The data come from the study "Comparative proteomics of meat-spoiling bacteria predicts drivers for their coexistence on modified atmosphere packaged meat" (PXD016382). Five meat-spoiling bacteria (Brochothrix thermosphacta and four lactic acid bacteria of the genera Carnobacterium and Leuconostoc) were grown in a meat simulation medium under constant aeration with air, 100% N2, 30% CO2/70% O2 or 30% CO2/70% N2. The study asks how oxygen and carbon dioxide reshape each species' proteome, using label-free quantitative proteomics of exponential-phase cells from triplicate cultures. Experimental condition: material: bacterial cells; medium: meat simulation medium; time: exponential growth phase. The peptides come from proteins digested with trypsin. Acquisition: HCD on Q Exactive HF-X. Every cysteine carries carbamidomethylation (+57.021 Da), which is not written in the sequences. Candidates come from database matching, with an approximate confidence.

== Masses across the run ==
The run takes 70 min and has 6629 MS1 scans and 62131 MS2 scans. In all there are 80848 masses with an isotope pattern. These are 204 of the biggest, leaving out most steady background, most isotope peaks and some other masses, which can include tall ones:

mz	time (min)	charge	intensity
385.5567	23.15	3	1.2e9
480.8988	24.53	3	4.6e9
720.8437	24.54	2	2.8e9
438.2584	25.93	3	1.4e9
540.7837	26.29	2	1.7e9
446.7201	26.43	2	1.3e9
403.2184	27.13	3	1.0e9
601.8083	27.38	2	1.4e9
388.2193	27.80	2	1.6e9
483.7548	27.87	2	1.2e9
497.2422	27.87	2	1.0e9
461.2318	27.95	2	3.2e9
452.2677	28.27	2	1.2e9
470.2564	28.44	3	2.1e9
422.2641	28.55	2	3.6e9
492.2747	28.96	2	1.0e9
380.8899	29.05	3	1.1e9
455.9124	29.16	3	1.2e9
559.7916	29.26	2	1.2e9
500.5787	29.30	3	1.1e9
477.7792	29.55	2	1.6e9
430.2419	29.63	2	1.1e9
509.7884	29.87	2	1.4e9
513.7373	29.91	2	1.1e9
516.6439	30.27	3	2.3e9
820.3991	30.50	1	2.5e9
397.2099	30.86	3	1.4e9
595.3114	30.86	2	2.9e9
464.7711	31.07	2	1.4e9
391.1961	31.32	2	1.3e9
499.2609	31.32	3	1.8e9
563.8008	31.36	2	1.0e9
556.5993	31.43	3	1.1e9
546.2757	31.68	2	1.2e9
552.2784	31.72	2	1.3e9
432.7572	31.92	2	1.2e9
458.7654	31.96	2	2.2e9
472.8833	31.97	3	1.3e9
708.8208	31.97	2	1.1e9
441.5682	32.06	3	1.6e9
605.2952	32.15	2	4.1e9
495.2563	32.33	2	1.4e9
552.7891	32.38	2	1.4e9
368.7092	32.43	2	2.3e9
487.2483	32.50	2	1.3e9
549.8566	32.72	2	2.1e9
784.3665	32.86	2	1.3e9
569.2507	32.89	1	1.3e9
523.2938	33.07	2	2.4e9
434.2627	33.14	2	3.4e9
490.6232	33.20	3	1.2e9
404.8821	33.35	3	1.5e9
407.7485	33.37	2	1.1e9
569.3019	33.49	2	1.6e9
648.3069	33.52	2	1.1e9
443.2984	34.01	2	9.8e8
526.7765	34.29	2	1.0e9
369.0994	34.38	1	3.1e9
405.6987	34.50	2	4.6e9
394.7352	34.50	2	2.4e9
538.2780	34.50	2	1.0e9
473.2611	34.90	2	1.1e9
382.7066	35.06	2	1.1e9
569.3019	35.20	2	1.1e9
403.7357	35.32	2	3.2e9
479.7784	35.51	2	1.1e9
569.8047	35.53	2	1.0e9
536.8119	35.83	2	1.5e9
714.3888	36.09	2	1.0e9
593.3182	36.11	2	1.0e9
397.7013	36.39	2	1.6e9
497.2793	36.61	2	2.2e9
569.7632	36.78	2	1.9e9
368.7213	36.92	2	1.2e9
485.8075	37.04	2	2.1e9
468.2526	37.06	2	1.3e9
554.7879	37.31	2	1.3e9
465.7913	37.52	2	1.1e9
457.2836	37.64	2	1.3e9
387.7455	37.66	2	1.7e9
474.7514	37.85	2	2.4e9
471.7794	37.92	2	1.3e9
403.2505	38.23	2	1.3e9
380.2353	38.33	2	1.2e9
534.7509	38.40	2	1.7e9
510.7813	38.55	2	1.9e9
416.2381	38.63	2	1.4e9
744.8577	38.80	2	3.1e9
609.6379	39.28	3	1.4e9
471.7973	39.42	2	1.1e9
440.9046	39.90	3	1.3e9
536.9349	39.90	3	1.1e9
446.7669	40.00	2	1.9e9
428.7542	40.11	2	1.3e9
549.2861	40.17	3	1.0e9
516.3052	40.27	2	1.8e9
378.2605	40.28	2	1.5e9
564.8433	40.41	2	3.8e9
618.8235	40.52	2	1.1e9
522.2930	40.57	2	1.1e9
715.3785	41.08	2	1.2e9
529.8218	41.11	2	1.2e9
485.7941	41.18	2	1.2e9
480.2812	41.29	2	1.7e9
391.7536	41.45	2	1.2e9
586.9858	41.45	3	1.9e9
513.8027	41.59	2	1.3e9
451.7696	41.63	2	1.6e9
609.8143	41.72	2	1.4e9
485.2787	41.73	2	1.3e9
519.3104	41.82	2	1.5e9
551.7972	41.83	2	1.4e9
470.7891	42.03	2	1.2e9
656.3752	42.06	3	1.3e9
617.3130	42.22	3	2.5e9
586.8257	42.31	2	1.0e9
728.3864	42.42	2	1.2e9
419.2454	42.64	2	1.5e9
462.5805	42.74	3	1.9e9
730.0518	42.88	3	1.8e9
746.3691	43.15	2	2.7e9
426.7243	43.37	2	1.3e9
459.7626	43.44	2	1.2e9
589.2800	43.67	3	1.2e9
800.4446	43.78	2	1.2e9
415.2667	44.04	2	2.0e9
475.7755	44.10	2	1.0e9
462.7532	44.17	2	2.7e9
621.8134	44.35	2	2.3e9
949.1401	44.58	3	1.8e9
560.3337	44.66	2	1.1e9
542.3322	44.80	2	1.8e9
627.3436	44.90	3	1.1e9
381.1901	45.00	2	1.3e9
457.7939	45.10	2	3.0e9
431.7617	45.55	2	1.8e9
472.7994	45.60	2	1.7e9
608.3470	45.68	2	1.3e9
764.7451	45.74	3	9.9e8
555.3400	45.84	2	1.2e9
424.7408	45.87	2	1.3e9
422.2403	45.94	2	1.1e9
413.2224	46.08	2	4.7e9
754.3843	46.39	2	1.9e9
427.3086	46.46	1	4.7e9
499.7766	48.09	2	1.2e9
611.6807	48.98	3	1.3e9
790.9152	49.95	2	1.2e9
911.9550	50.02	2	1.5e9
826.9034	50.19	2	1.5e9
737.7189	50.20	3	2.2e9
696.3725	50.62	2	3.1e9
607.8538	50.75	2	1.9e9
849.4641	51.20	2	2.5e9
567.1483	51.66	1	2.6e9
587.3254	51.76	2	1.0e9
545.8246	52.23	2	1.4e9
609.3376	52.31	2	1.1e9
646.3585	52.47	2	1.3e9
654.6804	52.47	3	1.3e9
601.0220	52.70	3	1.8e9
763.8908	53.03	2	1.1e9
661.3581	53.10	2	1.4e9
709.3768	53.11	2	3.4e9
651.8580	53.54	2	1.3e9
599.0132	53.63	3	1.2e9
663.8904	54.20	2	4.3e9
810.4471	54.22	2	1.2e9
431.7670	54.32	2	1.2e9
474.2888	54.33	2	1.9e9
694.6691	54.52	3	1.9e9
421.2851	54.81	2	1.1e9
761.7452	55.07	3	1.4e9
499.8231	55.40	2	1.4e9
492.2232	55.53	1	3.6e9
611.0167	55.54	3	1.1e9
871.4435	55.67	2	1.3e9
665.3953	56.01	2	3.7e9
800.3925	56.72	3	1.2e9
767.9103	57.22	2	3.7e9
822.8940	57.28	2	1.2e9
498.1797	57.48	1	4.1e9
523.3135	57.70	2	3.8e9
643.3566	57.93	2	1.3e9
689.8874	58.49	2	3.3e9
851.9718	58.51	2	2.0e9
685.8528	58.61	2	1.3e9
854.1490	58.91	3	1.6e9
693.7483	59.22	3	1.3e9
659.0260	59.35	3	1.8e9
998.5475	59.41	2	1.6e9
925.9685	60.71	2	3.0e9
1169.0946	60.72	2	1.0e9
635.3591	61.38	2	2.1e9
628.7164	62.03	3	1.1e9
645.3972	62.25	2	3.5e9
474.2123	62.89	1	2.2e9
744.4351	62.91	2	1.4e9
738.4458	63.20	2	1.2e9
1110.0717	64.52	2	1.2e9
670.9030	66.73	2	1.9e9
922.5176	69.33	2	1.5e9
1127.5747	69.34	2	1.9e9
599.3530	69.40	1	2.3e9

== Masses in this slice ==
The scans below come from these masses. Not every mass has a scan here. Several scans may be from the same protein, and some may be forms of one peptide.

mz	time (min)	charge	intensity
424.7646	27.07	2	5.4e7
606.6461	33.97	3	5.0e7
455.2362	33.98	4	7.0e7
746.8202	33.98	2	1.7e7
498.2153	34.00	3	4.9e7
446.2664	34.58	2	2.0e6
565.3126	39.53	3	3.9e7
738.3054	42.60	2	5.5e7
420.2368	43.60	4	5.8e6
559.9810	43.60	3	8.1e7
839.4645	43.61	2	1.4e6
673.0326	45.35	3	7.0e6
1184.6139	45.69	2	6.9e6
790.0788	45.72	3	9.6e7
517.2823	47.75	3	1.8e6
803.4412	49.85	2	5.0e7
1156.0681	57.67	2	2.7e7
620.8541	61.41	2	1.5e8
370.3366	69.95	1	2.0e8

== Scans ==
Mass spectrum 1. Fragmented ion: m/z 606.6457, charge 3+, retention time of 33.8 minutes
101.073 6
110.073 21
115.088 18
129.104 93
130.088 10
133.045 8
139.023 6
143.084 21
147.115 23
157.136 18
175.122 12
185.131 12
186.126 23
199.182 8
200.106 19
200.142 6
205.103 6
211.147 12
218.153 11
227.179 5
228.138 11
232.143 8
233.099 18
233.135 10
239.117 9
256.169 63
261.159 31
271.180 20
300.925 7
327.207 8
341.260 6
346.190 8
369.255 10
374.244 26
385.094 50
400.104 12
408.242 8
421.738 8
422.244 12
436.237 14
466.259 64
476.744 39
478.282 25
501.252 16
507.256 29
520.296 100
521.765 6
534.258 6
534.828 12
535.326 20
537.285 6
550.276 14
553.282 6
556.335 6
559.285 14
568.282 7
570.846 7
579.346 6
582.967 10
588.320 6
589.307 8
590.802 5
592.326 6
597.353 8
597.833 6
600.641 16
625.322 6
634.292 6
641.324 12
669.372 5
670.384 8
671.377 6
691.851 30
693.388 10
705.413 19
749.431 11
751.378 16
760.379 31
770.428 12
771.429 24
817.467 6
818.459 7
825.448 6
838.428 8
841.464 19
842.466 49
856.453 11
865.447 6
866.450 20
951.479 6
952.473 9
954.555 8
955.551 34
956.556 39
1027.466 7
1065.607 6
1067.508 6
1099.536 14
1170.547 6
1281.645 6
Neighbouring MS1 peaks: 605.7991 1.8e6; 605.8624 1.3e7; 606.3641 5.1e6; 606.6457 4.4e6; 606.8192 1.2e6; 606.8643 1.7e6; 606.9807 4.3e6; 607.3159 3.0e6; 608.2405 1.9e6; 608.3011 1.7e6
Best match: AAGVHTTLDSCGKPFTR
Certainty: 0.99
Source protein: Pyruvate formate-lyase-activating enzyme (pflA, A0AAW9JVH3)
Labelled peaks: imm. H (110.073) | a2 (115.088) | imm. C(cam) (133.045) | b2 (143.084) | y1 (175.122) | b3 (200.106) | a5 (408.242) | b5 (436.237) | y8++ (476.744) | y4 (520.296) | y9++ (534.258) | b6 (537.285) | y15+++ (559.285) | y16+++ (582.967) | y10++ (590.802) | p-H2O+++ (600.641) | y11++ (641.324) | y12++ (691.851) | y6 (705.413) | y13-H2O++ (751.378) | y13++ (760.379) | y15++ (838.428) | y7 (865.447) | b9 (866.450) | y8 (952.473) | y9 (1067.508) | b12 (1170.547) | y11 (1281.645)
Likely interfering peptide: IGGEYNIPHGR (2+, m/z 606.82): b3 (228.138) | y2 (232.143) | y4 (466.259) | y5 (579.346) | b6 (634.292) | y6 (693.388) | y7 (856.453) | y10 (1099.536)

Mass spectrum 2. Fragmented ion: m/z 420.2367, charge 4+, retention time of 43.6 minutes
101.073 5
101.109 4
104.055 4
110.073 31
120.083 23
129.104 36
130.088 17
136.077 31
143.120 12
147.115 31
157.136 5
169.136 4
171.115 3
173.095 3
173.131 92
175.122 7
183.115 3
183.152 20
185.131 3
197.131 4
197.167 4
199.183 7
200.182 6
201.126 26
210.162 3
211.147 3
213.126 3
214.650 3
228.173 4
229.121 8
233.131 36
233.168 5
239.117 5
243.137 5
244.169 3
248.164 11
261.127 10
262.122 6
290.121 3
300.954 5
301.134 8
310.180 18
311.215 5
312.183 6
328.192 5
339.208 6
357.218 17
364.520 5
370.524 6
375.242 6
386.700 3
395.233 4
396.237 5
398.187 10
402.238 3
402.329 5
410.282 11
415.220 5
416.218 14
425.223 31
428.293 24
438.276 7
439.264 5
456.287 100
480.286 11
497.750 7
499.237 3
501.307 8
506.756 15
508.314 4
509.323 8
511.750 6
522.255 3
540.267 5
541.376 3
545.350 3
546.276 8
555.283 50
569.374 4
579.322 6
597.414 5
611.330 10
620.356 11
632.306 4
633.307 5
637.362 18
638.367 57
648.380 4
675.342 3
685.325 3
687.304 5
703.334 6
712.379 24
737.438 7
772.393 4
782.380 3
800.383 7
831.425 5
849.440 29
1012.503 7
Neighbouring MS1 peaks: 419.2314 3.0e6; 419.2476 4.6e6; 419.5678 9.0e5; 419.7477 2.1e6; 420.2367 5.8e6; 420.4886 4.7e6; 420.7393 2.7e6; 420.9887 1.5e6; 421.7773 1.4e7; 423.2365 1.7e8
Best match: KVEVLPYHTMGLYK
Certainty: 0.99
Source protein: Pyruvate formate-lyase-activating enzyme (pflA, A0AAW9JVH3)
Labelled peaks: a1 (101.109) | imm. M (104.055) | imm. H (110.073) | y1-H2O (129.104) | y1-NH3 (130.088) | imm. Y (136.077) | int(GL-CO) (143.120) | y1 (147.115) | int(GL) (171.115) | int(VE-CO) (201.126) | b2-H2O (210.162) | b2-NH3 (211.147) | b2 (228.173) | int(VE) (229.121) | int(PY-CO) (233.131) | int(HT) (239.117) | int(PY) (261.127) | int(TMG) (290.121) | int(YH) (301.134) | y2 (310.180) | int(VEV) (328.192) | b3-H2O (339.208) | b3 (357.218) | y9+++ (370.524) | int(PYH) (398.187) | y7-H2O++ (416.218) | y7++ (425.223) | a4 (428.293) | b4-H2O (438.276) | b4-NH3 (439.264) | b4 (456.287) | y4 (480.286) | y8-H2O++ (497.750) | int(PYHT) (499.237) | y8++ (506.756) | a5 (541.376) | y9-H2O++ (546.276) | y9++ (555.283) | b5 (569.374) | y5 (611.330) | int(PYHTMG) (687.304) | y6 (712.379) | y7-H2O (831.425) | y7 (849.440) | y8 (1012.503)

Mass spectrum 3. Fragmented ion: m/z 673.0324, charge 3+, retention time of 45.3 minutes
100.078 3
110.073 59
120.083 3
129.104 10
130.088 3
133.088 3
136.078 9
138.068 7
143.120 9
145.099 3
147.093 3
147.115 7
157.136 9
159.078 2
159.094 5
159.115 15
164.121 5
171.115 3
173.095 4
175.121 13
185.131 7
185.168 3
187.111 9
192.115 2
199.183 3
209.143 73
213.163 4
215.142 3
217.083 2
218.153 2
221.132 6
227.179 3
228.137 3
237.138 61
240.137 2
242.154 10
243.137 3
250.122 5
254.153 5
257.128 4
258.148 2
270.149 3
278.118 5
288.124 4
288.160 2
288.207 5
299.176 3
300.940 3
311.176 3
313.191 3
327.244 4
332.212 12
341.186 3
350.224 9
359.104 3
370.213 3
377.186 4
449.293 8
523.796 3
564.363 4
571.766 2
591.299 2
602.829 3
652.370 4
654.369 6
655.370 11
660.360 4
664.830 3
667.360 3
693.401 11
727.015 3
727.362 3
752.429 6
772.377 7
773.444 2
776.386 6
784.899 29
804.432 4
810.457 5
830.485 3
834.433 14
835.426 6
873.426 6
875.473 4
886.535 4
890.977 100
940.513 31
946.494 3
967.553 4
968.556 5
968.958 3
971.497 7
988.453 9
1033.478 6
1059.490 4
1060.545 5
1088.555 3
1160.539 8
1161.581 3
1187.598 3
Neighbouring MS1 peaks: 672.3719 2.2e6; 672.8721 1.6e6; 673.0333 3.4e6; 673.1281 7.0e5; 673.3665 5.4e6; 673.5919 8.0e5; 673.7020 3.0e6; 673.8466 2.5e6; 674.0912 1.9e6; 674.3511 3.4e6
Best match: HVLVPQRTDYDEYLIR
Certainty: 0.99
Source protein: Pyruvate formate-lyase-activating enzyme (pflA, A0AAW9JVH3)
Labelled peaks: imm. H (110.073) | imm. Y (136.078) | y1 (175.121) | int(VL-CO) (185.168) | int(LI-CO) (199.183) | a2 (209.143) | int(VL) (213.163) | int(TD) (217.083) | int(LI) (227.179) | b2 (237.138) | y2 (288.207) | b3-H2O (332.212) | b3 (350.224) | b4 (449.293) | b9++ (523.796) | y4 (564.363) | p-NH3+++ (667.360) | y5 (693.401) | b12++ (727.362) | y12-NH3++ (776.386) | y12++ (784.899) | y13++ (834.433) | y14++ (890.977) | y15++ (940.513) | y7 (971.497)

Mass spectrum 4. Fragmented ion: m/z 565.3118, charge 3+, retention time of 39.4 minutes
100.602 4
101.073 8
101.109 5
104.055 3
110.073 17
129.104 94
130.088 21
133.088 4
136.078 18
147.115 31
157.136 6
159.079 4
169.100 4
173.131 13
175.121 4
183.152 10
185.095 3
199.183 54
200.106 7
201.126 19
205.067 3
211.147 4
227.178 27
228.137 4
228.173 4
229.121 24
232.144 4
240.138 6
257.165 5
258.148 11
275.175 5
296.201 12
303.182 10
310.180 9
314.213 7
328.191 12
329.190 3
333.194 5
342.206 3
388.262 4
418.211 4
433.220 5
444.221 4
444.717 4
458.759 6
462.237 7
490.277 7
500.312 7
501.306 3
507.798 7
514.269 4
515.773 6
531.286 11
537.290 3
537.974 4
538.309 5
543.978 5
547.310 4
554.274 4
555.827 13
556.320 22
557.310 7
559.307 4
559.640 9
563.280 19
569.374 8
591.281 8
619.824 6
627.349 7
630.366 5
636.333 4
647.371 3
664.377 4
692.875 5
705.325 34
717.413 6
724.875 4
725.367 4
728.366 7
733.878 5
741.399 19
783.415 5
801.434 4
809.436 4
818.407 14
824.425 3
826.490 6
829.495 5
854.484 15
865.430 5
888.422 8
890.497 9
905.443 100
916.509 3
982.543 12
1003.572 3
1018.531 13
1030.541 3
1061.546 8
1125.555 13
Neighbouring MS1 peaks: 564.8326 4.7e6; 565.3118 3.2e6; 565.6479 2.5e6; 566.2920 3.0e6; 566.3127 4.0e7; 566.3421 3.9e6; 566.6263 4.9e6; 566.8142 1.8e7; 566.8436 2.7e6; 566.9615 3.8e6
Relative to scan 2, the neutral mass is about 16.00 Da heavier. Shared peaks include scan 2's b2, b5, y1 and y2. Moved by the same mass, divided by the ion's charge: scan 2's y6 to 728.366, y7 to 865.430, y7++ to 433.220, y9++ to 563.280.
Best match: KVEVLPYHTM[Oxidation]GLYK
Certainty: 0.99
Source protein: Pyruvate formate-lyase-activating enzyme (pflA, A0AAW9JVH3)
Labelled peaks: a1 (101.109) | imm. M (104.055) | imm. H (110.073) | y1-H2O (129.104) | y1-NH3 (130.088) | imm. Y (136.078) | y1 (147.115) | b2-NH3 (211.147) | b2 (228.173) | y2 (310.180) | int(VEV) (328.191) | int(EVL) (342.206) | y7++ (433.220) | p-CH4SO+++ (543.978) | y9-H2O++ (554.274) | p-H2O+++ (559.307) | p-NH3+++ (559.640) | y9++ (563.280) | b5 (569.374) | y10++ (619.824) | b11++ (636.333) | y6-CH4SO (664.377) | b12++ (692.875) | y12-H2O++ (724.875) | y12-NH3++ (725.367) | y6 (728.366) | y12++ (733.878) | y13++ (783.415) | y7-CH4SO (801.434) | b7 (829.495) | y7 (865.430) | y9 (1125.555)
Likely interfering peptide: ILSINEETGR (2+, m/z 566.31): y1 (175.121) | b2 (227.178) | y2 (232.144) | b3 (314.213) | y3 (333.194) | y4 (462.237) | y5 (591.281) | y6 (705.325) | y7 (818.407) | y8 (905.443) | y9 (1018.531)

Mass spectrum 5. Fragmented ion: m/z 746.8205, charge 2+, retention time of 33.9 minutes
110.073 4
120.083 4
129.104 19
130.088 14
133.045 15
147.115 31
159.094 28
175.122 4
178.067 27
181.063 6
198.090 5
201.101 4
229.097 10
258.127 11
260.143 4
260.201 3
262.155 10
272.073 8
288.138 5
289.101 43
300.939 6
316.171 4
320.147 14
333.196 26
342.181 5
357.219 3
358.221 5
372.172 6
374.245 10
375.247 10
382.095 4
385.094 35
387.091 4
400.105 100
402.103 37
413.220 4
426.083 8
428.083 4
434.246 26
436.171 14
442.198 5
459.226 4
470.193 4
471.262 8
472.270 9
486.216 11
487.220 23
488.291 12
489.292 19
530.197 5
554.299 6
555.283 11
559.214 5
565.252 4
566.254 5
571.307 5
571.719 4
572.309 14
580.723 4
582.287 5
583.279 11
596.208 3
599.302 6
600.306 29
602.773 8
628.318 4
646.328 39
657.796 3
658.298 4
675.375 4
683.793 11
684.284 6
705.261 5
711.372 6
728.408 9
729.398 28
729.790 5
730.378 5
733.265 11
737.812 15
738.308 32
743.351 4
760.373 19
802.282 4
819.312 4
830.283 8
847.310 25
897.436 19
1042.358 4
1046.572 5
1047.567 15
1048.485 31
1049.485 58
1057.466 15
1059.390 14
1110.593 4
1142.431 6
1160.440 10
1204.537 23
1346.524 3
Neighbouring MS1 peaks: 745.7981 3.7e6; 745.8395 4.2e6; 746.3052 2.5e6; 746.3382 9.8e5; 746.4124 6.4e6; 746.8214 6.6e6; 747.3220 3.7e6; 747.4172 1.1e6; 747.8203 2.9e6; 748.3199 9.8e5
Best match: CQFCHNPDTWK
Certainty: 0.99
Source protein: Pyruvate formate-lyase-activating enzyme (pflA, A0AAW9JVH3)
Labelled peaks: imm. H (110.073) | imm. F (120.083) | y1-H2O (129.104) | y1-NH3 (130.088) | a1 (133.045) | y1 (147.115) | imm. W (159.094) | b2-NH3 (272.073) | b2 (289.101) | y2-NH3 (316.171) | y2 (333.196) | y3 (434.246) | b3 (436.171) | b8++ (530.197) | int(FCHN) (559.214) | b9-H2O++ (571.719) | b9++ (580.723) | b4 (596.208) | y9++ (602.773) | y5-H2O (628.318) | y5 (646.328) | y10-H2O++ (657.796) | y10-H2O++ isotope (658.298) | b5 (733.265) | p-H2O++ (737.812) | p-NH3++ (738.308) | y6-NH3 (743.351) | y6 (760.373) | a6 (819.312) | b6-NH3 (830.283) | b6 (847.310) | y7 (897.436) | b8-NH3 (1042.358) | y8 (1057.466) | b8 (1059.390) | b9-H2O (1142.431) | b9 (1160.440) | y9 (1204.537) | b10 (1346.524)

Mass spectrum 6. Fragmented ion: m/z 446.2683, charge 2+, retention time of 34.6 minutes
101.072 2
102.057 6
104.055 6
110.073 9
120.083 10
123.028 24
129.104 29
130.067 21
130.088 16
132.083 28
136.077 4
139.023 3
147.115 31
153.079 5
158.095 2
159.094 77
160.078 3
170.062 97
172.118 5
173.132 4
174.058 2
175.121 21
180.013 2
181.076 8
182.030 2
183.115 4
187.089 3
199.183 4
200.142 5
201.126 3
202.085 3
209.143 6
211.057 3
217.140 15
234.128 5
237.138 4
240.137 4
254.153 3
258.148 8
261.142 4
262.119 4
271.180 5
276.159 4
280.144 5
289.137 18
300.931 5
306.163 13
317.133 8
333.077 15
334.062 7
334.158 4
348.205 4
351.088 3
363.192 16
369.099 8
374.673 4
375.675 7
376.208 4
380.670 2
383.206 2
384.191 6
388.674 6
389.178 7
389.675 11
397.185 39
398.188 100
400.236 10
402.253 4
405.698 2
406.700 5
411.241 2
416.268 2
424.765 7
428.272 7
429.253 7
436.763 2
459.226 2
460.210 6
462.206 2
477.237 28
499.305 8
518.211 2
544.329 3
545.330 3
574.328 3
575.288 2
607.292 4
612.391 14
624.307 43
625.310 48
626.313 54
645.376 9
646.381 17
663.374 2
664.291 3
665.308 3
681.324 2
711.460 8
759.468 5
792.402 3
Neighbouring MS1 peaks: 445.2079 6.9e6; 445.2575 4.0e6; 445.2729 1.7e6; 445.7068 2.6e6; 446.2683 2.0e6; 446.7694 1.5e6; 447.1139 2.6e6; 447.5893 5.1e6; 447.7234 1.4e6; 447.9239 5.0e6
Best match: [Carbamyl]-HVLVPQR
Certainty: 0.40
Next best: something else, 0.60
Source protein: Pyruvate formate-lyase-activating enzyme (pflA, A0AAW9JVH3), if the peptide is right
Labelled peaks: imm. Q (101.072) | imm. H (110.073) | a1 (153.079) | y1-NH3 (158.095) | y1 (175.121) | b1 (181.076) | b2 (280.144) | y3-NH3 (383.206) | y3 (400.236) | y4 (499.305) | y5 (612.391) | y6 (711.460)

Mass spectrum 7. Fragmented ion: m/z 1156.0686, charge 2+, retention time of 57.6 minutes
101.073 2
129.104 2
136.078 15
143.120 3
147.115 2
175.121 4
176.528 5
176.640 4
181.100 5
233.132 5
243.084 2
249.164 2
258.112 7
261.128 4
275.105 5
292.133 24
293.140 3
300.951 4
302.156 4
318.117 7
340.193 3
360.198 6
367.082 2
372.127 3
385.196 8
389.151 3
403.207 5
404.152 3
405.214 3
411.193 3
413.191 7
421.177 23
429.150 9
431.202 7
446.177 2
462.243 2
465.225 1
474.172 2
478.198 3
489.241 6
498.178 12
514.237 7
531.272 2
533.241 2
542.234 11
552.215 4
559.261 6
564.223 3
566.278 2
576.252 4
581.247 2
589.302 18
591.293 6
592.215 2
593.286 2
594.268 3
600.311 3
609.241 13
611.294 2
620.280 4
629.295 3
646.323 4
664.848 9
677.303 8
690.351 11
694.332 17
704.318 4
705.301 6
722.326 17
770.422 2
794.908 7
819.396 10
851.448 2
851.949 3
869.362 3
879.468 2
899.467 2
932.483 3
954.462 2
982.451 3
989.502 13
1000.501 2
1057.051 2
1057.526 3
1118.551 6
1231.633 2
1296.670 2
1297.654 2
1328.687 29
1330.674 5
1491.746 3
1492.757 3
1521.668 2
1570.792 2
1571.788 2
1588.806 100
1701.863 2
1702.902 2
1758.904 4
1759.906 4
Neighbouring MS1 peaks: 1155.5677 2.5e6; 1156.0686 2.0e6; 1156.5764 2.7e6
Best match: YQEMGIPYPLEGIETPSTER with an M+1 precursor
Certainty: 0.99
Source protein: Pyruvate formate-lyase-activating enzyme (pflA, A0AAW9JVH3)
Labelled peaks: imm. Q (101.073) | imm. Y (136.078) | y1 (175.121) | int(PY-CO) (233.132) | int(QE) (258.112) | int(PY) (261.128) | b2-NH3 (275.105) | b2 (292.133) | int(MGI) (302.156) | int(EMG) (318.117) | int(PLE) (340.193) | int(QEM) (389.151) | b3-NH3 (404.152) | y3 (405.214) | b3 (421.177) | int(EMGI) (431.202) | int(QEMG) (446.177) | b4 (552.215) | a5 (581.247) | y5 (589.302) | b5-NH3 (592.215) | int(PYPLE) (600.311) | b5 (609.241) | y12++ (664.848) | y6 (690.351) | a6 (694.332) | b6-H2O (704.318) | b6-NH3 (705.301) | b6 (722.326) | y14++ (794.908) | y7 (819.396) | y15++ (851.448) | y15++ isotope (851.949) | y8 (932.483) | b8 (982.451) | y9 (989.502) | y10 (1118.551) | y11 (1231.633) | y12 (1328.687) | b13 (1491.746) | b13 isotope (1492.757) | y14-H2O (1570.792) | y14-NH3 (1571.788) | y14 (1588.806) | y16 (1758.904) | y16 isotope (1759.906)

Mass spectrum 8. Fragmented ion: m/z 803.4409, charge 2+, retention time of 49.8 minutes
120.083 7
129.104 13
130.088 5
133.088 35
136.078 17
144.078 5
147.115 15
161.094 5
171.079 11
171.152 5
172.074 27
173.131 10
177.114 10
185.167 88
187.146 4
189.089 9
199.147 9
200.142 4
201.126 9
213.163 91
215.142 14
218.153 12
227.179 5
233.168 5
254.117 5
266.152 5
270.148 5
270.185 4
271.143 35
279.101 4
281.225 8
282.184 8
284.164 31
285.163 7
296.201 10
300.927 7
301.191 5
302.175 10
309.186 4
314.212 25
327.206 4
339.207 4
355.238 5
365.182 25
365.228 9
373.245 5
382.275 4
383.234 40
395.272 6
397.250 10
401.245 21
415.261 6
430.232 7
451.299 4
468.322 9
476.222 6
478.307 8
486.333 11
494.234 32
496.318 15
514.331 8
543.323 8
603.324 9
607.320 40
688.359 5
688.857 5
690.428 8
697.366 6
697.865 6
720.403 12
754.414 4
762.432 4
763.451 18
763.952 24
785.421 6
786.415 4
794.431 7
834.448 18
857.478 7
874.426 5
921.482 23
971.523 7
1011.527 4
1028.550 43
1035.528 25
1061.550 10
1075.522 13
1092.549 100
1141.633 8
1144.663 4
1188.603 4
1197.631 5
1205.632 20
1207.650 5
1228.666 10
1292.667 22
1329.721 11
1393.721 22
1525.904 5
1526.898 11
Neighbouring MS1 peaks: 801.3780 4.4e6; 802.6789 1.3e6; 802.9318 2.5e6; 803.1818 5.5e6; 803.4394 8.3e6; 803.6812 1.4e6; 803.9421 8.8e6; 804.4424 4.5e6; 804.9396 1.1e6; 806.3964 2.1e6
Best match: VLTSLGNSNILEM[Oxidation]AK
Certainty: 0.99
Source protein: Pyruvate formate-lyase-activating enzyme (pflA, A0AAW9JVH3)
Labelled peaks: y1-H2O (129.104) | y1-NH3 (130.088) | int(GN-CO) (144.078) | y1 (147.115) | int(TS-CO) (161.094) | int(TS-H2O) (171.079) | int(GN) (172.074) | a2 (185.167) | int(LT-CO) (187.146) | int(TS) (189.089) | y2-H2O (200.142) | y2-NH3 (201.126) | b2 (213.163) | int(LT) (215.142) | y2 (218.153) | int(IL) (227.179) | int(LTS-H2O) (284.164) | b3-H2O (296.201) | y3-CH4SO (301.191) | int(LTS) (302.175) | b3 (314.212) | b4-H2O (383.234) | b4 (401.245) | int(LTSL) (415.261) | y4-CH4SO (430.232) | y4-H2O (476.222) | a5 (486.333) | y4 (494.234) | b5-H2O (496.318) | b5 (514.331) | y5-CH4SO (543.323) | y11++ (603.324) | y5 (607.320) | y13-H2O++ (688.359) | y13-H2O++ isotope (688.857) | y13++ (697.366) | y13++ isotope (697.865) | y6 (720.403) | b8-H2O (754.414) | p-H2O++ (794.431) | y7 (834.448) | y8-CH4SO (857.478) | y8 (921.482) | y9-CH4SO (971.523) | y10-CH4SO (1028.550) | y9 (1035.528) | y10-NH3 (1075.522) | y10 (1092.549) | y11-CH4SO (1141.633) | y11-NH3 (1188.603) | y11 (1205.632) | y12-CH4SO (1228.666) | y12 (1292.667) | y13-CH4SO (1329.721) | y13 (1393.721)

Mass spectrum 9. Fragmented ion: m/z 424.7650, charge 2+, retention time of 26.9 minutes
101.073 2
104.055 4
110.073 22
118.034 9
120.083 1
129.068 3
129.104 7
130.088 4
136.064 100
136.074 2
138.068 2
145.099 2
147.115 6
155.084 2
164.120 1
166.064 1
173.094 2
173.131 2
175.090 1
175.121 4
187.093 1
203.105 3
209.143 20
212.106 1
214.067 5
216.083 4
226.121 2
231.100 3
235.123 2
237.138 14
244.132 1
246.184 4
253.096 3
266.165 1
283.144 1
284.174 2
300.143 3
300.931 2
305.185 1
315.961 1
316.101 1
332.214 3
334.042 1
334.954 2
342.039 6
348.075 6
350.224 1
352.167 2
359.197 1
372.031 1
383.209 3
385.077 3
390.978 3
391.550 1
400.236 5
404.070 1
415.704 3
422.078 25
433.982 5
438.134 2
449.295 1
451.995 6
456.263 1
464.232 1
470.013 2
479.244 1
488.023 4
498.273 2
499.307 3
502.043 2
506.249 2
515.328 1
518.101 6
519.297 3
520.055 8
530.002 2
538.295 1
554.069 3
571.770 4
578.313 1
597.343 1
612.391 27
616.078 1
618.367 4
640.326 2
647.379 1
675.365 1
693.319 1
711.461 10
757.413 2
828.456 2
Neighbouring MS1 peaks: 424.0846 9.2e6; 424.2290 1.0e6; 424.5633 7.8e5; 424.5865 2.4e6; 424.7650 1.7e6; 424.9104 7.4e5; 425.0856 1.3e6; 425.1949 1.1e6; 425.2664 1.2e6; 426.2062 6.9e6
Relative to scan 3, the neutral mass is about 1168.56 Da lighter. Recurring here: scan 3's b2, b3, b4 and y1.
Best match: HVLVPQR
Certainty: 0.99
Source protein: Pyruvate formate-lyase-activating enzyme (pflA, A0AAW9JVH3)
Labelled peaks: imm. Q (101.073) | imm. H (110.073) | y1 (175.121) | a2 (209.143) | b2 (237.138) | b3-H2O (332.214) | b3 (350.224) | y3-NH3 (383.209) | y3 (400.236) | b4 (449.295) | y4 (499.307) | y5 (612.391) | y6 (711.461)

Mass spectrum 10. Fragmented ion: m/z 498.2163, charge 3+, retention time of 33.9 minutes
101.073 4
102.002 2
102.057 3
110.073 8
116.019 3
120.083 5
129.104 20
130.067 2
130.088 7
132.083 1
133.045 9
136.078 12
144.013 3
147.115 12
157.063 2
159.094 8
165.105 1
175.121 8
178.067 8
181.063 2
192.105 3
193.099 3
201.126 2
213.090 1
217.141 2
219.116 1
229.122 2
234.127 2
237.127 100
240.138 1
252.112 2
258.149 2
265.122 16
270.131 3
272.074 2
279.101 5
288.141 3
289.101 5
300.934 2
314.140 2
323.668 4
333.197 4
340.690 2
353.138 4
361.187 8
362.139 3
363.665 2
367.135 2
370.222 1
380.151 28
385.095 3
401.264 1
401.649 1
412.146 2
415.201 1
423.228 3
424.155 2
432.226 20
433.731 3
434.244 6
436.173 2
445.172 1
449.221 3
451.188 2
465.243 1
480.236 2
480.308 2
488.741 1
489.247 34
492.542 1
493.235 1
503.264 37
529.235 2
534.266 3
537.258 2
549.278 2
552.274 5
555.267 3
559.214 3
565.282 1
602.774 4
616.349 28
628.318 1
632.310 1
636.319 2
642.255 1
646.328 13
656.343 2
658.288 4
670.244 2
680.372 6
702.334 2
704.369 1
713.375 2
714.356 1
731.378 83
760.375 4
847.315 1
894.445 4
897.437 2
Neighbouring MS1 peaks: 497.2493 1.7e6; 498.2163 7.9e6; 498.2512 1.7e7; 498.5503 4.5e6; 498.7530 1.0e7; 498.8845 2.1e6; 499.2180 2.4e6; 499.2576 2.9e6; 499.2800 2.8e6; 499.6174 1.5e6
The same neutral mass as scan 5, at another charge and at about the same time. Recurring here: that scan's b6, y1, y2, y3, y5, y6, y7 and y9++.
Best match: CQFCHNPDTWK
Certainty: 0.99
Source protein: Pyruvate formate-lyase-activating enzyme (pflA, A0AAW9JVH3)
Labelled peaks: imm. Q (101.073) | imm. H (110.073) | imm. F (120.083) | y1-H2O (129.104) | y1-NH3 (130.088) | a1 (133.045) | y1 (147.115) | imm. W (159.094) | b2-NH3 (272.074) | b2 (289.101) | y5++ (323.668) | y2 (333.197) | b5++ (367.135) | b6++ (424.155) | y3 (434.244) | b3 (436.173) | y7++ (449.221) | p-NH3+++ (492.542) | y8++ (529.235) | y4 (549.278) | y9++ (602.774) | y5-H2O (628.318) | y5 (646.328) | y10-NH3++ (658.288) | y6 (760.375) | b6 (847.315) | y7 (897.437)
Likely interfering peptide: TYDLAAGER (2+, m/z 498.25): y1 (175.121) | b2 (265.122) | y3 (361.187) | b3 (380.151) | y4 (432.226) | b4 (493.235) | y5 (503.264) | y6 (616.349) | y7 (731.378) | y8 (894.445)

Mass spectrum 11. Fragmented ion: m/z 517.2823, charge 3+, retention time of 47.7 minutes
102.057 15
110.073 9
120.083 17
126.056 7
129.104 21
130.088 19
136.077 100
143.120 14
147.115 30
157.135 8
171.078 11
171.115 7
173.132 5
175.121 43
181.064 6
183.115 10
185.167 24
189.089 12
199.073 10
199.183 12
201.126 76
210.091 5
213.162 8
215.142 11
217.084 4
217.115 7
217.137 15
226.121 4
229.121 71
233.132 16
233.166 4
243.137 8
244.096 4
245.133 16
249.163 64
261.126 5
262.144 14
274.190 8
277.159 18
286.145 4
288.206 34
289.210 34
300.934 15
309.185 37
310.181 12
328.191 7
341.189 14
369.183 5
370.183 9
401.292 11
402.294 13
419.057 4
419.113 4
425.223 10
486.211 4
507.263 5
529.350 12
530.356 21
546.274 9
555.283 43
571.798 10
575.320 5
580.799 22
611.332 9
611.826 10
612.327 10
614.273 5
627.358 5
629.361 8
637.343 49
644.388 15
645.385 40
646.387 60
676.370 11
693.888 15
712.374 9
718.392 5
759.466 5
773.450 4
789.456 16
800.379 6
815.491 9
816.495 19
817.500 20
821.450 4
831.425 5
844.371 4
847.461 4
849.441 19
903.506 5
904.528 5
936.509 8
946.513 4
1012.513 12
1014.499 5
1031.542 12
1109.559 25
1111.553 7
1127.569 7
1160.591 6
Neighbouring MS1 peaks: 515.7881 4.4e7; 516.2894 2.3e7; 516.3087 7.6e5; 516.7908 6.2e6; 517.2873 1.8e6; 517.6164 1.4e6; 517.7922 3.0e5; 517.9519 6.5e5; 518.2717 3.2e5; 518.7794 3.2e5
Against scan 2, this peptide measures about 128.09 Da lighter. Recurring here: scan 2's y1, y2, y5, y6, y7, y7++, y8 and y9++. Shifted by that mass: scan 2's b3 to 229.121 (b2 here), b4 to 328.191 (b3 here).
Best match: VEVLPYHTMGLYK
Certainty: 0.99
Source protein: Pyruvate formate-lyase-activating enzyme (pflA, A0AAW9JVH3)
Labelled peaks: imm. E (102.057) | imm. H (110.073) | y1-H2O (129.104) | y1-NH3 (130.088) | imm. Y (136.077) | y1 (147.115) | a2 (201.126) | b2 (229.121) | y2 (310.181) | b3 (328.191) | y7++ (425.223) | y9-H2O++ (546.274) | y9++ (555.283) | y5 (611.332) | y10++ (611.826) | y10++ isotope (612.327) | y6 (712.374) | y7-H2O (831.425) | y7 (849.441) | y8 (1012.513) | y9 (1109.559) | b10 (1127.569)

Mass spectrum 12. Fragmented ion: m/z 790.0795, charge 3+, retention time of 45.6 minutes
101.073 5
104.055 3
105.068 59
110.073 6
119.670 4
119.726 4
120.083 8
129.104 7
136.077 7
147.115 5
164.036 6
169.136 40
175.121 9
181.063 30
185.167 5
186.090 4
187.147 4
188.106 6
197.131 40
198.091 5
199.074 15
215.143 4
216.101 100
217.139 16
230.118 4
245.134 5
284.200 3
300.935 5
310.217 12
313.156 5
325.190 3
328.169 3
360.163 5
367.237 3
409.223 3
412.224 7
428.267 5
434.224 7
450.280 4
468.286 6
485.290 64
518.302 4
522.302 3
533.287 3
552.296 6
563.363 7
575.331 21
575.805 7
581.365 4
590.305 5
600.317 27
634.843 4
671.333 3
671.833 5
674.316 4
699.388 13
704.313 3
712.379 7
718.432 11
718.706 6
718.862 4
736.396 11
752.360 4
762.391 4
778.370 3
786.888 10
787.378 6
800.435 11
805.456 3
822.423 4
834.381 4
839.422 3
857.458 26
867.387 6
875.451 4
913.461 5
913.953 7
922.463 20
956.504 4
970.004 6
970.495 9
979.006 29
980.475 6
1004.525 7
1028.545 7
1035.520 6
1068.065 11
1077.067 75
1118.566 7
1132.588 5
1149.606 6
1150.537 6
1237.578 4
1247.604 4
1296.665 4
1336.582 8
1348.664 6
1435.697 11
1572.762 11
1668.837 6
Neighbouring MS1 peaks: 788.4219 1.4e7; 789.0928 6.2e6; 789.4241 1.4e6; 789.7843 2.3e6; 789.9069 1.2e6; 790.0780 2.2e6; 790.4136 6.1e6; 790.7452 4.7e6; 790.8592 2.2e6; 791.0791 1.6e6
Best match: SQPVIGTIHSTENFGTVDGPGVR
Certainty: 0.99
Source protein: Pyruvate formate-lyase-activating enzyme (pflA, A0AAW9JVH3)
Labelled peaks: imm. Q (101.073) | imm. H (110.073) | imm. F (120.083) | int(PV-CO) (169.136) | y1 (175.121) | int(TI-CO) (187.147) | a2 (188.106) | int(PV) (197.131) | b2-H2O (198.091) | b2-NH3 (199.074) | int(TI) (215.143) | b2 (216.101) | int(PVI) (310.217) | b3 (313.156) | int(QPV) (325.190) | int(PVIG) (367.237) | int(GTIH) (409.223) | b4 (412.224) | y4 (428.267) | int(PVIGT) (468.286) | y5 (485.290) | y6 (600.317) | y7 (699.388) | y15-NH3++ (778.370) | y15++ (786.888) | y8 (800.435) | y9 (857.458) | y18-H2O++ (913.461) | y18-NH3++ (913.953) | y18++ (922.463) | y19-H2O++ (970.004) | y19-NH3++ (970.495) | y19++ (979.006) | y10 (1004.525) | y20++ (1028.545) | y21-H2O++ (1068.065) | y21++ (1077.067) | y11 (1118.566) | y22-NH3++ (1132.588) | y13 (1348.664) | y14 (1435.697) | y15 (1572.762)

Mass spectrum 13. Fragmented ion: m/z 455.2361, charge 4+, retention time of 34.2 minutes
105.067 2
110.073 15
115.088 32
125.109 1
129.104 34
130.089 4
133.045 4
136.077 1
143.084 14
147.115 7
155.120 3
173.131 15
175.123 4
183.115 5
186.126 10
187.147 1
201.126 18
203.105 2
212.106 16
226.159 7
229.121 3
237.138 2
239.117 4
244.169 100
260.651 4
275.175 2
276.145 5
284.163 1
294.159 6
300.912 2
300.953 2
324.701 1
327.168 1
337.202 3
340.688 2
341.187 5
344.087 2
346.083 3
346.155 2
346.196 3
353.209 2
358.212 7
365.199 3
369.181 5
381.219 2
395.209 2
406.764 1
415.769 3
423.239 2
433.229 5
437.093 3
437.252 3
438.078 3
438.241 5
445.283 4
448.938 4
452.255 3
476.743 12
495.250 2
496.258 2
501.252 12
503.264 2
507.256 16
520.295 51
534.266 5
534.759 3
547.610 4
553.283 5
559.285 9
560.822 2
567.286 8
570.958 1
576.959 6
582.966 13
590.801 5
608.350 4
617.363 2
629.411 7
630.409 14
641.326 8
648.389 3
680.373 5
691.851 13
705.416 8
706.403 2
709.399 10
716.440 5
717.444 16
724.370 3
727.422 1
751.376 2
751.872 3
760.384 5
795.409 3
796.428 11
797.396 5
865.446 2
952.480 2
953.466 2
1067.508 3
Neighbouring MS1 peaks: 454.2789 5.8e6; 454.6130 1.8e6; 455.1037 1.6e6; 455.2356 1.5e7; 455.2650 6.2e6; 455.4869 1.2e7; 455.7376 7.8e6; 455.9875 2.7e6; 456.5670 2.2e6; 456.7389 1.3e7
Same neutral mass as scan 1, at another charge and at about the same time. Recurring here: that scan's y8++, y9, y10++, y11++, y12++, y13++, y15+++ and y16+++.
Best match: AAGVHTTLDSCGKPFTR
Certainty: 0.99
Source protein: Pyruvate formate-lyase-activating enzyme (pflA, A0AAW9JVH3)
Labelled peaks: imm. H (110.073) | a2 (115.088) | imm. C(cam) (133.045) | b2 (143.084) | y1 (175.123) | y4++ (260.651) | int(GVH) (294.159) | y5++ (324.701) | y6++ (353.209) | int(AGVH) (365.199) | int(GVHT) (395.209) | y3 (423.239) | y7++ (433.229) | y8++ (476.743) | y4-NH3 (503.264) | y13+++ (507.256) | y4 (520.295) | y15+++ (559.285) | y16+++ (582.966) | y10++ (590.801) | y11++ (641.326) | y5 (648.389) | y12++ (691.851) | y6 (705.416) | y13-H2O++ (751.376) | y13-NH3++ (751.872) | y13++ (760.384) | y7 (865.446) | y8 (952.480) | y9 (1067.508)
Likely interfering peptide: LSTYGIQK (2+, m/z 455.26): y1 (147.115) | b2 (201.126) | y2 (275.175) | y4 (445.283) | y5 (608.350) | y6 (709.399) | y7 (796.428)

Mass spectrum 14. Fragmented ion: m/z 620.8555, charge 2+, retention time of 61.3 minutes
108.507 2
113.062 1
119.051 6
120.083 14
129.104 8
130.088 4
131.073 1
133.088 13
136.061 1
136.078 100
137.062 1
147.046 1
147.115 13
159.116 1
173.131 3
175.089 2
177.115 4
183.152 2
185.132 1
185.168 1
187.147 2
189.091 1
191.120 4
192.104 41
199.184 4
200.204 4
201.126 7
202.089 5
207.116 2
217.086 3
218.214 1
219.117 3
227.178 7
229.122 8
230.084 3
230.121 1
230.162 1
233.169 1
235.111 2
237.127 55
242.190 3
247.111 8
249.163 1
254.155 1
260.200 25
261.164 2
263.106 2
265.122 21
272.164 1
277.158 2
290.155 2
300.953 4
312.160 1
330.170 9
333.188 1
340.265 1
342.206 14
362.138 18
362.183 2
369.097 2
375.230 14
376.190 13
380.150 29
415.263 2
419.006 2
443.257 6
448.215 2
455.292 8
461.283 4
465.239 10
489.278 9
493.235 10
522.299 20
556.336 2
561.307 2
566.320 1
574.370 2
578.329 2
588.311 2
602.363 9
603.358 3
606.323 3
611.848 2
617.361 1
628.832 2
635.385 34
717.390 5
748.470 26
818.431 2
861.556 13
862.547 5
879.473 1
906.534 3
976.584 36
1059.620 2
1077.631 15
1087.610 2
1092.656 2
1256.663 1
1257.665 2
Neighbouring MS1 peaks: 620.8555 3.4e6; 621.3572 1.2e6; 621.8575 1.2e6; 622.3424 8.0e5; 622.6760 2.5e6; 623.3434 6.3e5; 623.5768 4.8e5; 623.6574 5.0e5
Best match: YTDLILFDIK
Certainty: 0.99
Source protein: Pyruvate formate-lyase-activating enzyme (pflA, A0AAW9JVH3)
Labelled peaks: imm. F (120.083) | y1-H2O (129.104) | y1-NH3 (130.088) | imm. Y (136.078) | y1 (147.115) | int(TD-CO) (189.091) | int(LI-CO) (199.184) | int(DL-CO) (201.126) | int(TD) (217.086) | int(LI) (227.178) | int(DL) (229.122) | int(LF-CO) (233.169) | int(FD-CO) (235.111) | a2 (237.127) | y2-H2O (242.190) | b2-H2O (247.111) | y2 (260.200) | int(LF) (261.164) | int(FD) (263.106) | b2 (265.122) | int(TDL-H2O) (312.160) | int(TDL) (330.170) | int(LIL) (340.265) | int(DLI) (342.206) | b3-H2O (362.138) | y3 (375.230) | int(LFD) (376.190) | b3 (380.150) | int(TDLI) (443.257) | int(DLIL) (455.292) | a4 (465.239) | int(ILFD) (489.278) | b4 (493.235) | y4 (522.299) | a5 (578.329) | b5-H2O (588.311) | b5 (606.323) | p-H2O++ (611.848) | y5 (635.385) | y6 (748.470) | y7 (861.556) | y8 (976.584) | y9-H2O (1059.620) | y9 (1077.631)

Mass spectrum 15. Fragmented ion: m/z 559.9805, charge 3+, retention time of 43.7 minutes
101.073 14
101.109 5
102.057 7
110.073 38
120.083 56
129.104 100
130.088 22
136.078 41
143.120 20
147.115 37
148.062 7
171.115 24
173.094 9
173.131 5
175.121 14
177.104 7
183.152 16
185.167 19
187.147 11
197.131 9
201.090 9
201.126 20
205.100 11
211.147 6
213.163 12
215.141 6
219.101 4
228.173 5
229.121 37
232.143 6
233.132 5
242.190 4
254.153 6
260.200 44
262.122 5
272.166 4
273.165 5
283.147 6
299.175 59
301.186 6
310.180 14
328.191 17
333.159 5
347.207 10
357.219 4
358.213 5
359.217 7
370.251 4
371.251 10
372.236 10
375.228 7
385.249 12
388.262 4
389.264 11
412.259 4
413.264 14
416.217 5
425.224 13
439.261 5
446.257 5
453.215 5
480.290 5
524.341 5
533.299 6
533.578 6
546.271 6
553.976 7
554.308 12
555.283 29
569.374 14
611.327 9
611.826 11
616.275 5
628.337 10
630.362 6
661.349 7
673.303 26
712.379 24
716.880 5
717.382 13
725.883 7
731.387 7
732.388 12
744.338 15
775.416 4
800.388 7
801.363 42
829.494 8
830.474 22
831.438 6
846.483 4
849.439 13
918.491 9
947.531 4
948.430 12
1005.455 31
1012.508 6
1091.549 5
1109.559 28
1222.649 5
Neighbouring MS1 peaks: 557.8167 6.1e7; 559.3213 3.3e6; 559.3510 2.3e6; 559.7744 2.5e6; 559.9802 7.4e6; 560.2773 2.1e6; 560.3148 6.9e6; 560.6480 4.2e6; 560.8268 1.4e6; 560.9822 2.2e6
The same neutral mass as scan 2, in a different charge state and at about the same time. The peaks in common include scan 2's y2, y4, y5, y6, y7, y7++, y8 and y9++.
Best match: KVEVLPYHTMGLYK
Certainty: 0.99
Source protein: Pyruvate formate-lyase-activating enzyme (pflA, A0AAW9JVH3)
Labelled peaks: a1 (101.109) | imm. E (102.057) | imm. H (110.073) | y1-H2O (129.104) | y1-NH3 (130.088) | imm. Y (136.078) | y1 (147.115) | b2-NH3 (211.147) | b2 (228.173) | y2 (310.180) | int(VEV) (328.191) | b3 (357.219) | y7-H2O++ (416.217) | y7++ (425.224) | b4-NH3 (439.261) | y4 (480.290) | p-H2O+++ (553.976) | p-NH3+++ (554.308) | y9++ (555.283) | b5 (569.374) | y5 (611.327) | y10++ (611.826) | b11++ (628.337) | y6 (712.379) | y12-H2O++ (716.880) | y12++ (725.883) | y13++ (775.416) | b7 (829.494) | y7 (849.439) | y8 (1012.508) | y9-H2O (1091.549) | y9 (1109.559) | y10 (1222.649)

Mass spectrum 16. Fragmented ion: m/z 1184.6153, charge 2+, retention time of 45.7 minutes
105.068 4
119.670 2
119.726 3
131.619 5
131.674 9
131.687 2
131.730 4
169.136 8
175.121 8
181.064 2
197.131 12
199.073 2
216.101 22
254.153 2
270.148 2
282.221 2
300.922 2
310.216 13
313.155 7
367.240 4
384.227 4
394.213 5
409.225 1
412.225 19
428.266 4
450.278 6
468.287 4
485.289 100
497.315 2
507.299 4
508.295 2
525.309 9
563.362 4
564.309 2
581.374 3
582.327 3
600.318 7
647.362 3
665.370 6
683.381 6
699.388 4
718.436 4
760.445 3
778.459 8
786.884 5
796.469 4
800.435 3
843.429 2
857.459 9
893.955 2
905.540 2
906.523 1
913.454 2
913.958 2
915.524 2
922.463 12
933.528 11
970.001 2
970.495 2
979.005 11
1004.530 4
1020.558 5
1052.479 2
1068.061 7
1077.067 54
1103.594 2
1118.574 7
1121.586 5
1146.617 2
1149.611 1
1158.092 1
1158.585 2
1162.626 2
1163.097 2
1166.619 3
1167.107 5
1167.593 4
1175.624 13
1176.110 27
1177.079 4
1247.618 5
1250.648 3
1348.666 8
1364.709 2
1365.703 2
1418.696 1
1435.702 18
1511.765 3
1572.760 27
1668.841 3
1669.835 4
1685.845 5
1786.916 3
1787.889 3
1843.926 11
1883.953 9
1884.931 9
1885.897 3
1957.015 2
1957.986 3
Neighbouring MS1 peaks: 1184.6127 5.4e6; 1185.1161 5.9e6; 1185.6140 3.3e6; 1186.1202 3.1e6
Same neutral mass as scan 12, in a different charge state and at about the same time. Recurring here: that scan's y11, y13, y14, y15, y15++, y18++, y19++ and y21++.
Best match: SQPVIGTIHSTENFGTVDGPGVR
Certainty: 0.99
Source protein: Pyruvate formate-lyase-activating enzyme (pflA, A0AAW9JVH3)
Labelled peaks: int(PV-CO) (169.136) | y1 (175.121) | int(PV) (197.131) | b2-NH3 (199.073) | b2 (216.101) | int(PGV) (254.153) | int(PVI) (310.216) | b3 (313.155) | int(PVIG) (367.240) | a4 (384.227) | b4-H2O (394.213) | int(GTIH) (409.225) | b4 (412.225) | y4 (428.266) | int(PVIGT) (468.287) | y5 (485.289) | a5 (497.315) | b5-H2O (507.299) | b5 (525.309) | int(PVIGTI) (581.374) | b6 (582.327) | y6 (600.318) | b7-H2O (665.370) | b7 (683.381) | y7 (699.388) | b8-H2O (778.459) | y15++ (786.884) | b8 (796.469) | y8 (800.435) | y16++ (843.429) | y9 (857.459) | y17++ (893.955) | y18-H2O++ (913.454) | y18-NH3++ (913.958) | b9-H2O (915.524) | y18++ (922.463) | b9 (933.528) | y19-H2O++ (970.001) | y19-NH3++ (970.495) | y19++ (979.005) | y10 (1004.530) | b10 (1020.558) | y21-H2O++ (1068.061) | y21++ (1077.067) | b11-H2O (1103.594) | y11 (1118.574) | p-NH3++ (1176.110) | y12 (1247.618) | b12 (1250.648) | y13 (1348.666) | b13 (1364.709) | b13 isotope (1365.703) | y14 (1435.702) | b14 (1511.765) | y15 (1572.760) | b16 (1669.835) | y16 (1685.845) | y18 (1843.926) | b18 (1883.953) | y19 (1957.015)

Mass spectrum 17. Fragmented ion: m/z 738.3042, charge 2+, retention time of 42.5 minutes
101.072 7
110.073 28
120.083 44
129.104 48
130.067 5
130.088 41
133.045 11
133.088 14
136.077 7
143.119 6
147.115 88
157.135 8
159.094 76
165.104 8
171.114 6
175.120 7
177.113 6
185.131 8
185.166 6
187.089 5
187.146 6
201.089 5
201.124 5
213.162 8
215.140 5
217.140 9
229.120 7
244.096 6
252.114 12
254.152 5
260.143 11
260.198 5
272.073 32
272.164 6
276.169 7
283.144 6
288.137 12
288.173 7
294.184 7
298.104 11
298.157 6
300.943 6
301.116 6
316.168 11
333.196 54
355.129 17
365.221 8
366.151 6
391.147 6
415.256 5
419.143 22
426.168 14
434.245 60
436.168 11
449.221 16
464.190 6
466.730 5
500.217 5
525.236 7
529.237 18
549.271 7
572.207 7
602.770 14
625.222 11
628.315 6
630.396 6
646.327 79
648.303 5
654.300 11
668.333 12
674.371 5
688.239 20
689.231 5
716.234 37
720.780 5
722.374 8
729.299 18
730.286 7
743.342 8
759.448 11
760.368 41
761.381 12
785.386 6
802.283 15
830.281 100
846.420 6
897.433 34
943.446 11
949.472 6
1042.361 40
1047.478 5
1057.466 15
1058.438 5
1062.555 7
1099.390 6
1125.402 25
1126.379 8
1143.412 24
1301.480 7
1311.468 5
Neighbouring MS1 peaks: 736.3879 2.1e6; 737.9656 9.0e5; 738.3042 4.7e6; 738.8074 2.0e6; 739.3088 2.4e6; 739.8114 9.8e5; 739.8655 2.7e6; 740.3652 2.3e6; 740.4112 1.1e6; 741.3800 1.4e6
Against scan 5, this peptide measures about 17.03 Da lighter. Shared peaks include scan 5's y1, y2, y3, y5, y6, y7, y8 and y9++. Shifted by that mass: that scan's b2 to 272.073, b3 to 419.143, b5 to 716.234, b6 to 830.281, b8 to 1042.361.
Best match: CQ[Ammonia-loss]FCHNPDTWK
Certainty: 0.90
Source protein: Pyruvate formate-lyase-activating enzyme (pflA, A0AAW9JVH3)
Labelled peaks: imm. H (110.073) | imm. F (120.083) | y1-H2O (129.104) | y1-NH3 (130.088) | a1 (133.045) | y1 (147.115) | imm. W (159.094) | int(HN) (252.114) | int(TW-CO) (260.143) | b2 (272.073) | int(TW) (288.137) | y2-NH3 (316.168) | y2 (333.196) | a3 (391.147) | b3 (419.143) | y3 (434.245) | y7++ (449.221) | int(PDTW) (500.217) | y8++ (529.237) | y4 (549.271) | b9++ (572.207) | y9++ (602.770) | y5-H2O (628.315) | y5 (646.327) | a5 (688.239) | b5 (716.234) | p-H2O++ (729.299) | y6-NH3 (743.342) | y6 (760.368) | a6 (802.283) | b6 (830.281) | y7 (897.433) | b8 (1042.361) | y8 (1057.466) | b9-H2O (1125.402) | b9-NH3 (1126.379) | b9 (1143.412)

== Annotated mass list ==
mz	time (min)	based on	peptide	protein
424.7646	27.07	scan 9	HVLVPQR	pflA
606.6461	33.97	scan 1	AAGVHTTLDSCGKPFTR	pflA
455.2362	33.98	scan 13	AAGVHTTLDSCGKPFTR	pflA
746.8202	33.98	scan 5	CQFCHNPDTWK	pflA
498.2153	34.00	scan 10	CQFCHNPDTWK	pflA
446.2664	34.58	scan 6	[Carbamyl]-HVLVPQR (only a guess)	pflA, if the peptide is right
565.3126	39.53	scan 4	KVEVLPYHTM[Oxidation]GLYK	pflA
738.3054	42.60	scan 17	CQ[Ammonia-loss]FCHNPDTWK	pflA
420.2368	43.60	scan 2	KVEVLPYHTMGLYK	pflA
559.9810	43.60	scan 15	KVEVLPYHTMGLYK	pflA
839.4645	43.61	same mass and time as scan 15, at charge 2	KVEVLPYHTMGLYK	pflA
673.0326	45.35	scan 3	HVLVPQRTDYDEYLIR	pflA
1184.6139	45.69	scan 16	SQPVIGTIHSTENFGTVDGPGVR	pflA
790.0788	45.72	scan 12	SQPVIGTIHSTENFGTVDGPGVR	pflA
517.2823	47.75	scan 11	VEVLPYHTMGLYK	pflA
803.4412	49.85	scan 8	VLTSLGNSNILEM[Oxidation]AK	pflA
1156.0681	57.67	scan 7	YQEMGIPYPLEGIETPSTER with an M+1 precursor	pflA
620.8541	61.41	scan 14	YTDLILFDIK	pflA
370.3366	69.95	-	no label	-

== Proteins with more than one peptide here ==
- Scans 1, 2, 3, 4, 5, 7, 8, 9, 10, 11, 12, 13, 14, 15, 16 and 17: 10 peptides of Pyruvate formate-lyase-activating enzyme (pflA, A0AAW9JVH3). These scans cover residues 2-24, 36-46, 98-114, 128-137, 146-160, 173-188 and 201-234 of its 252 residues. Scan 6 may belong here too.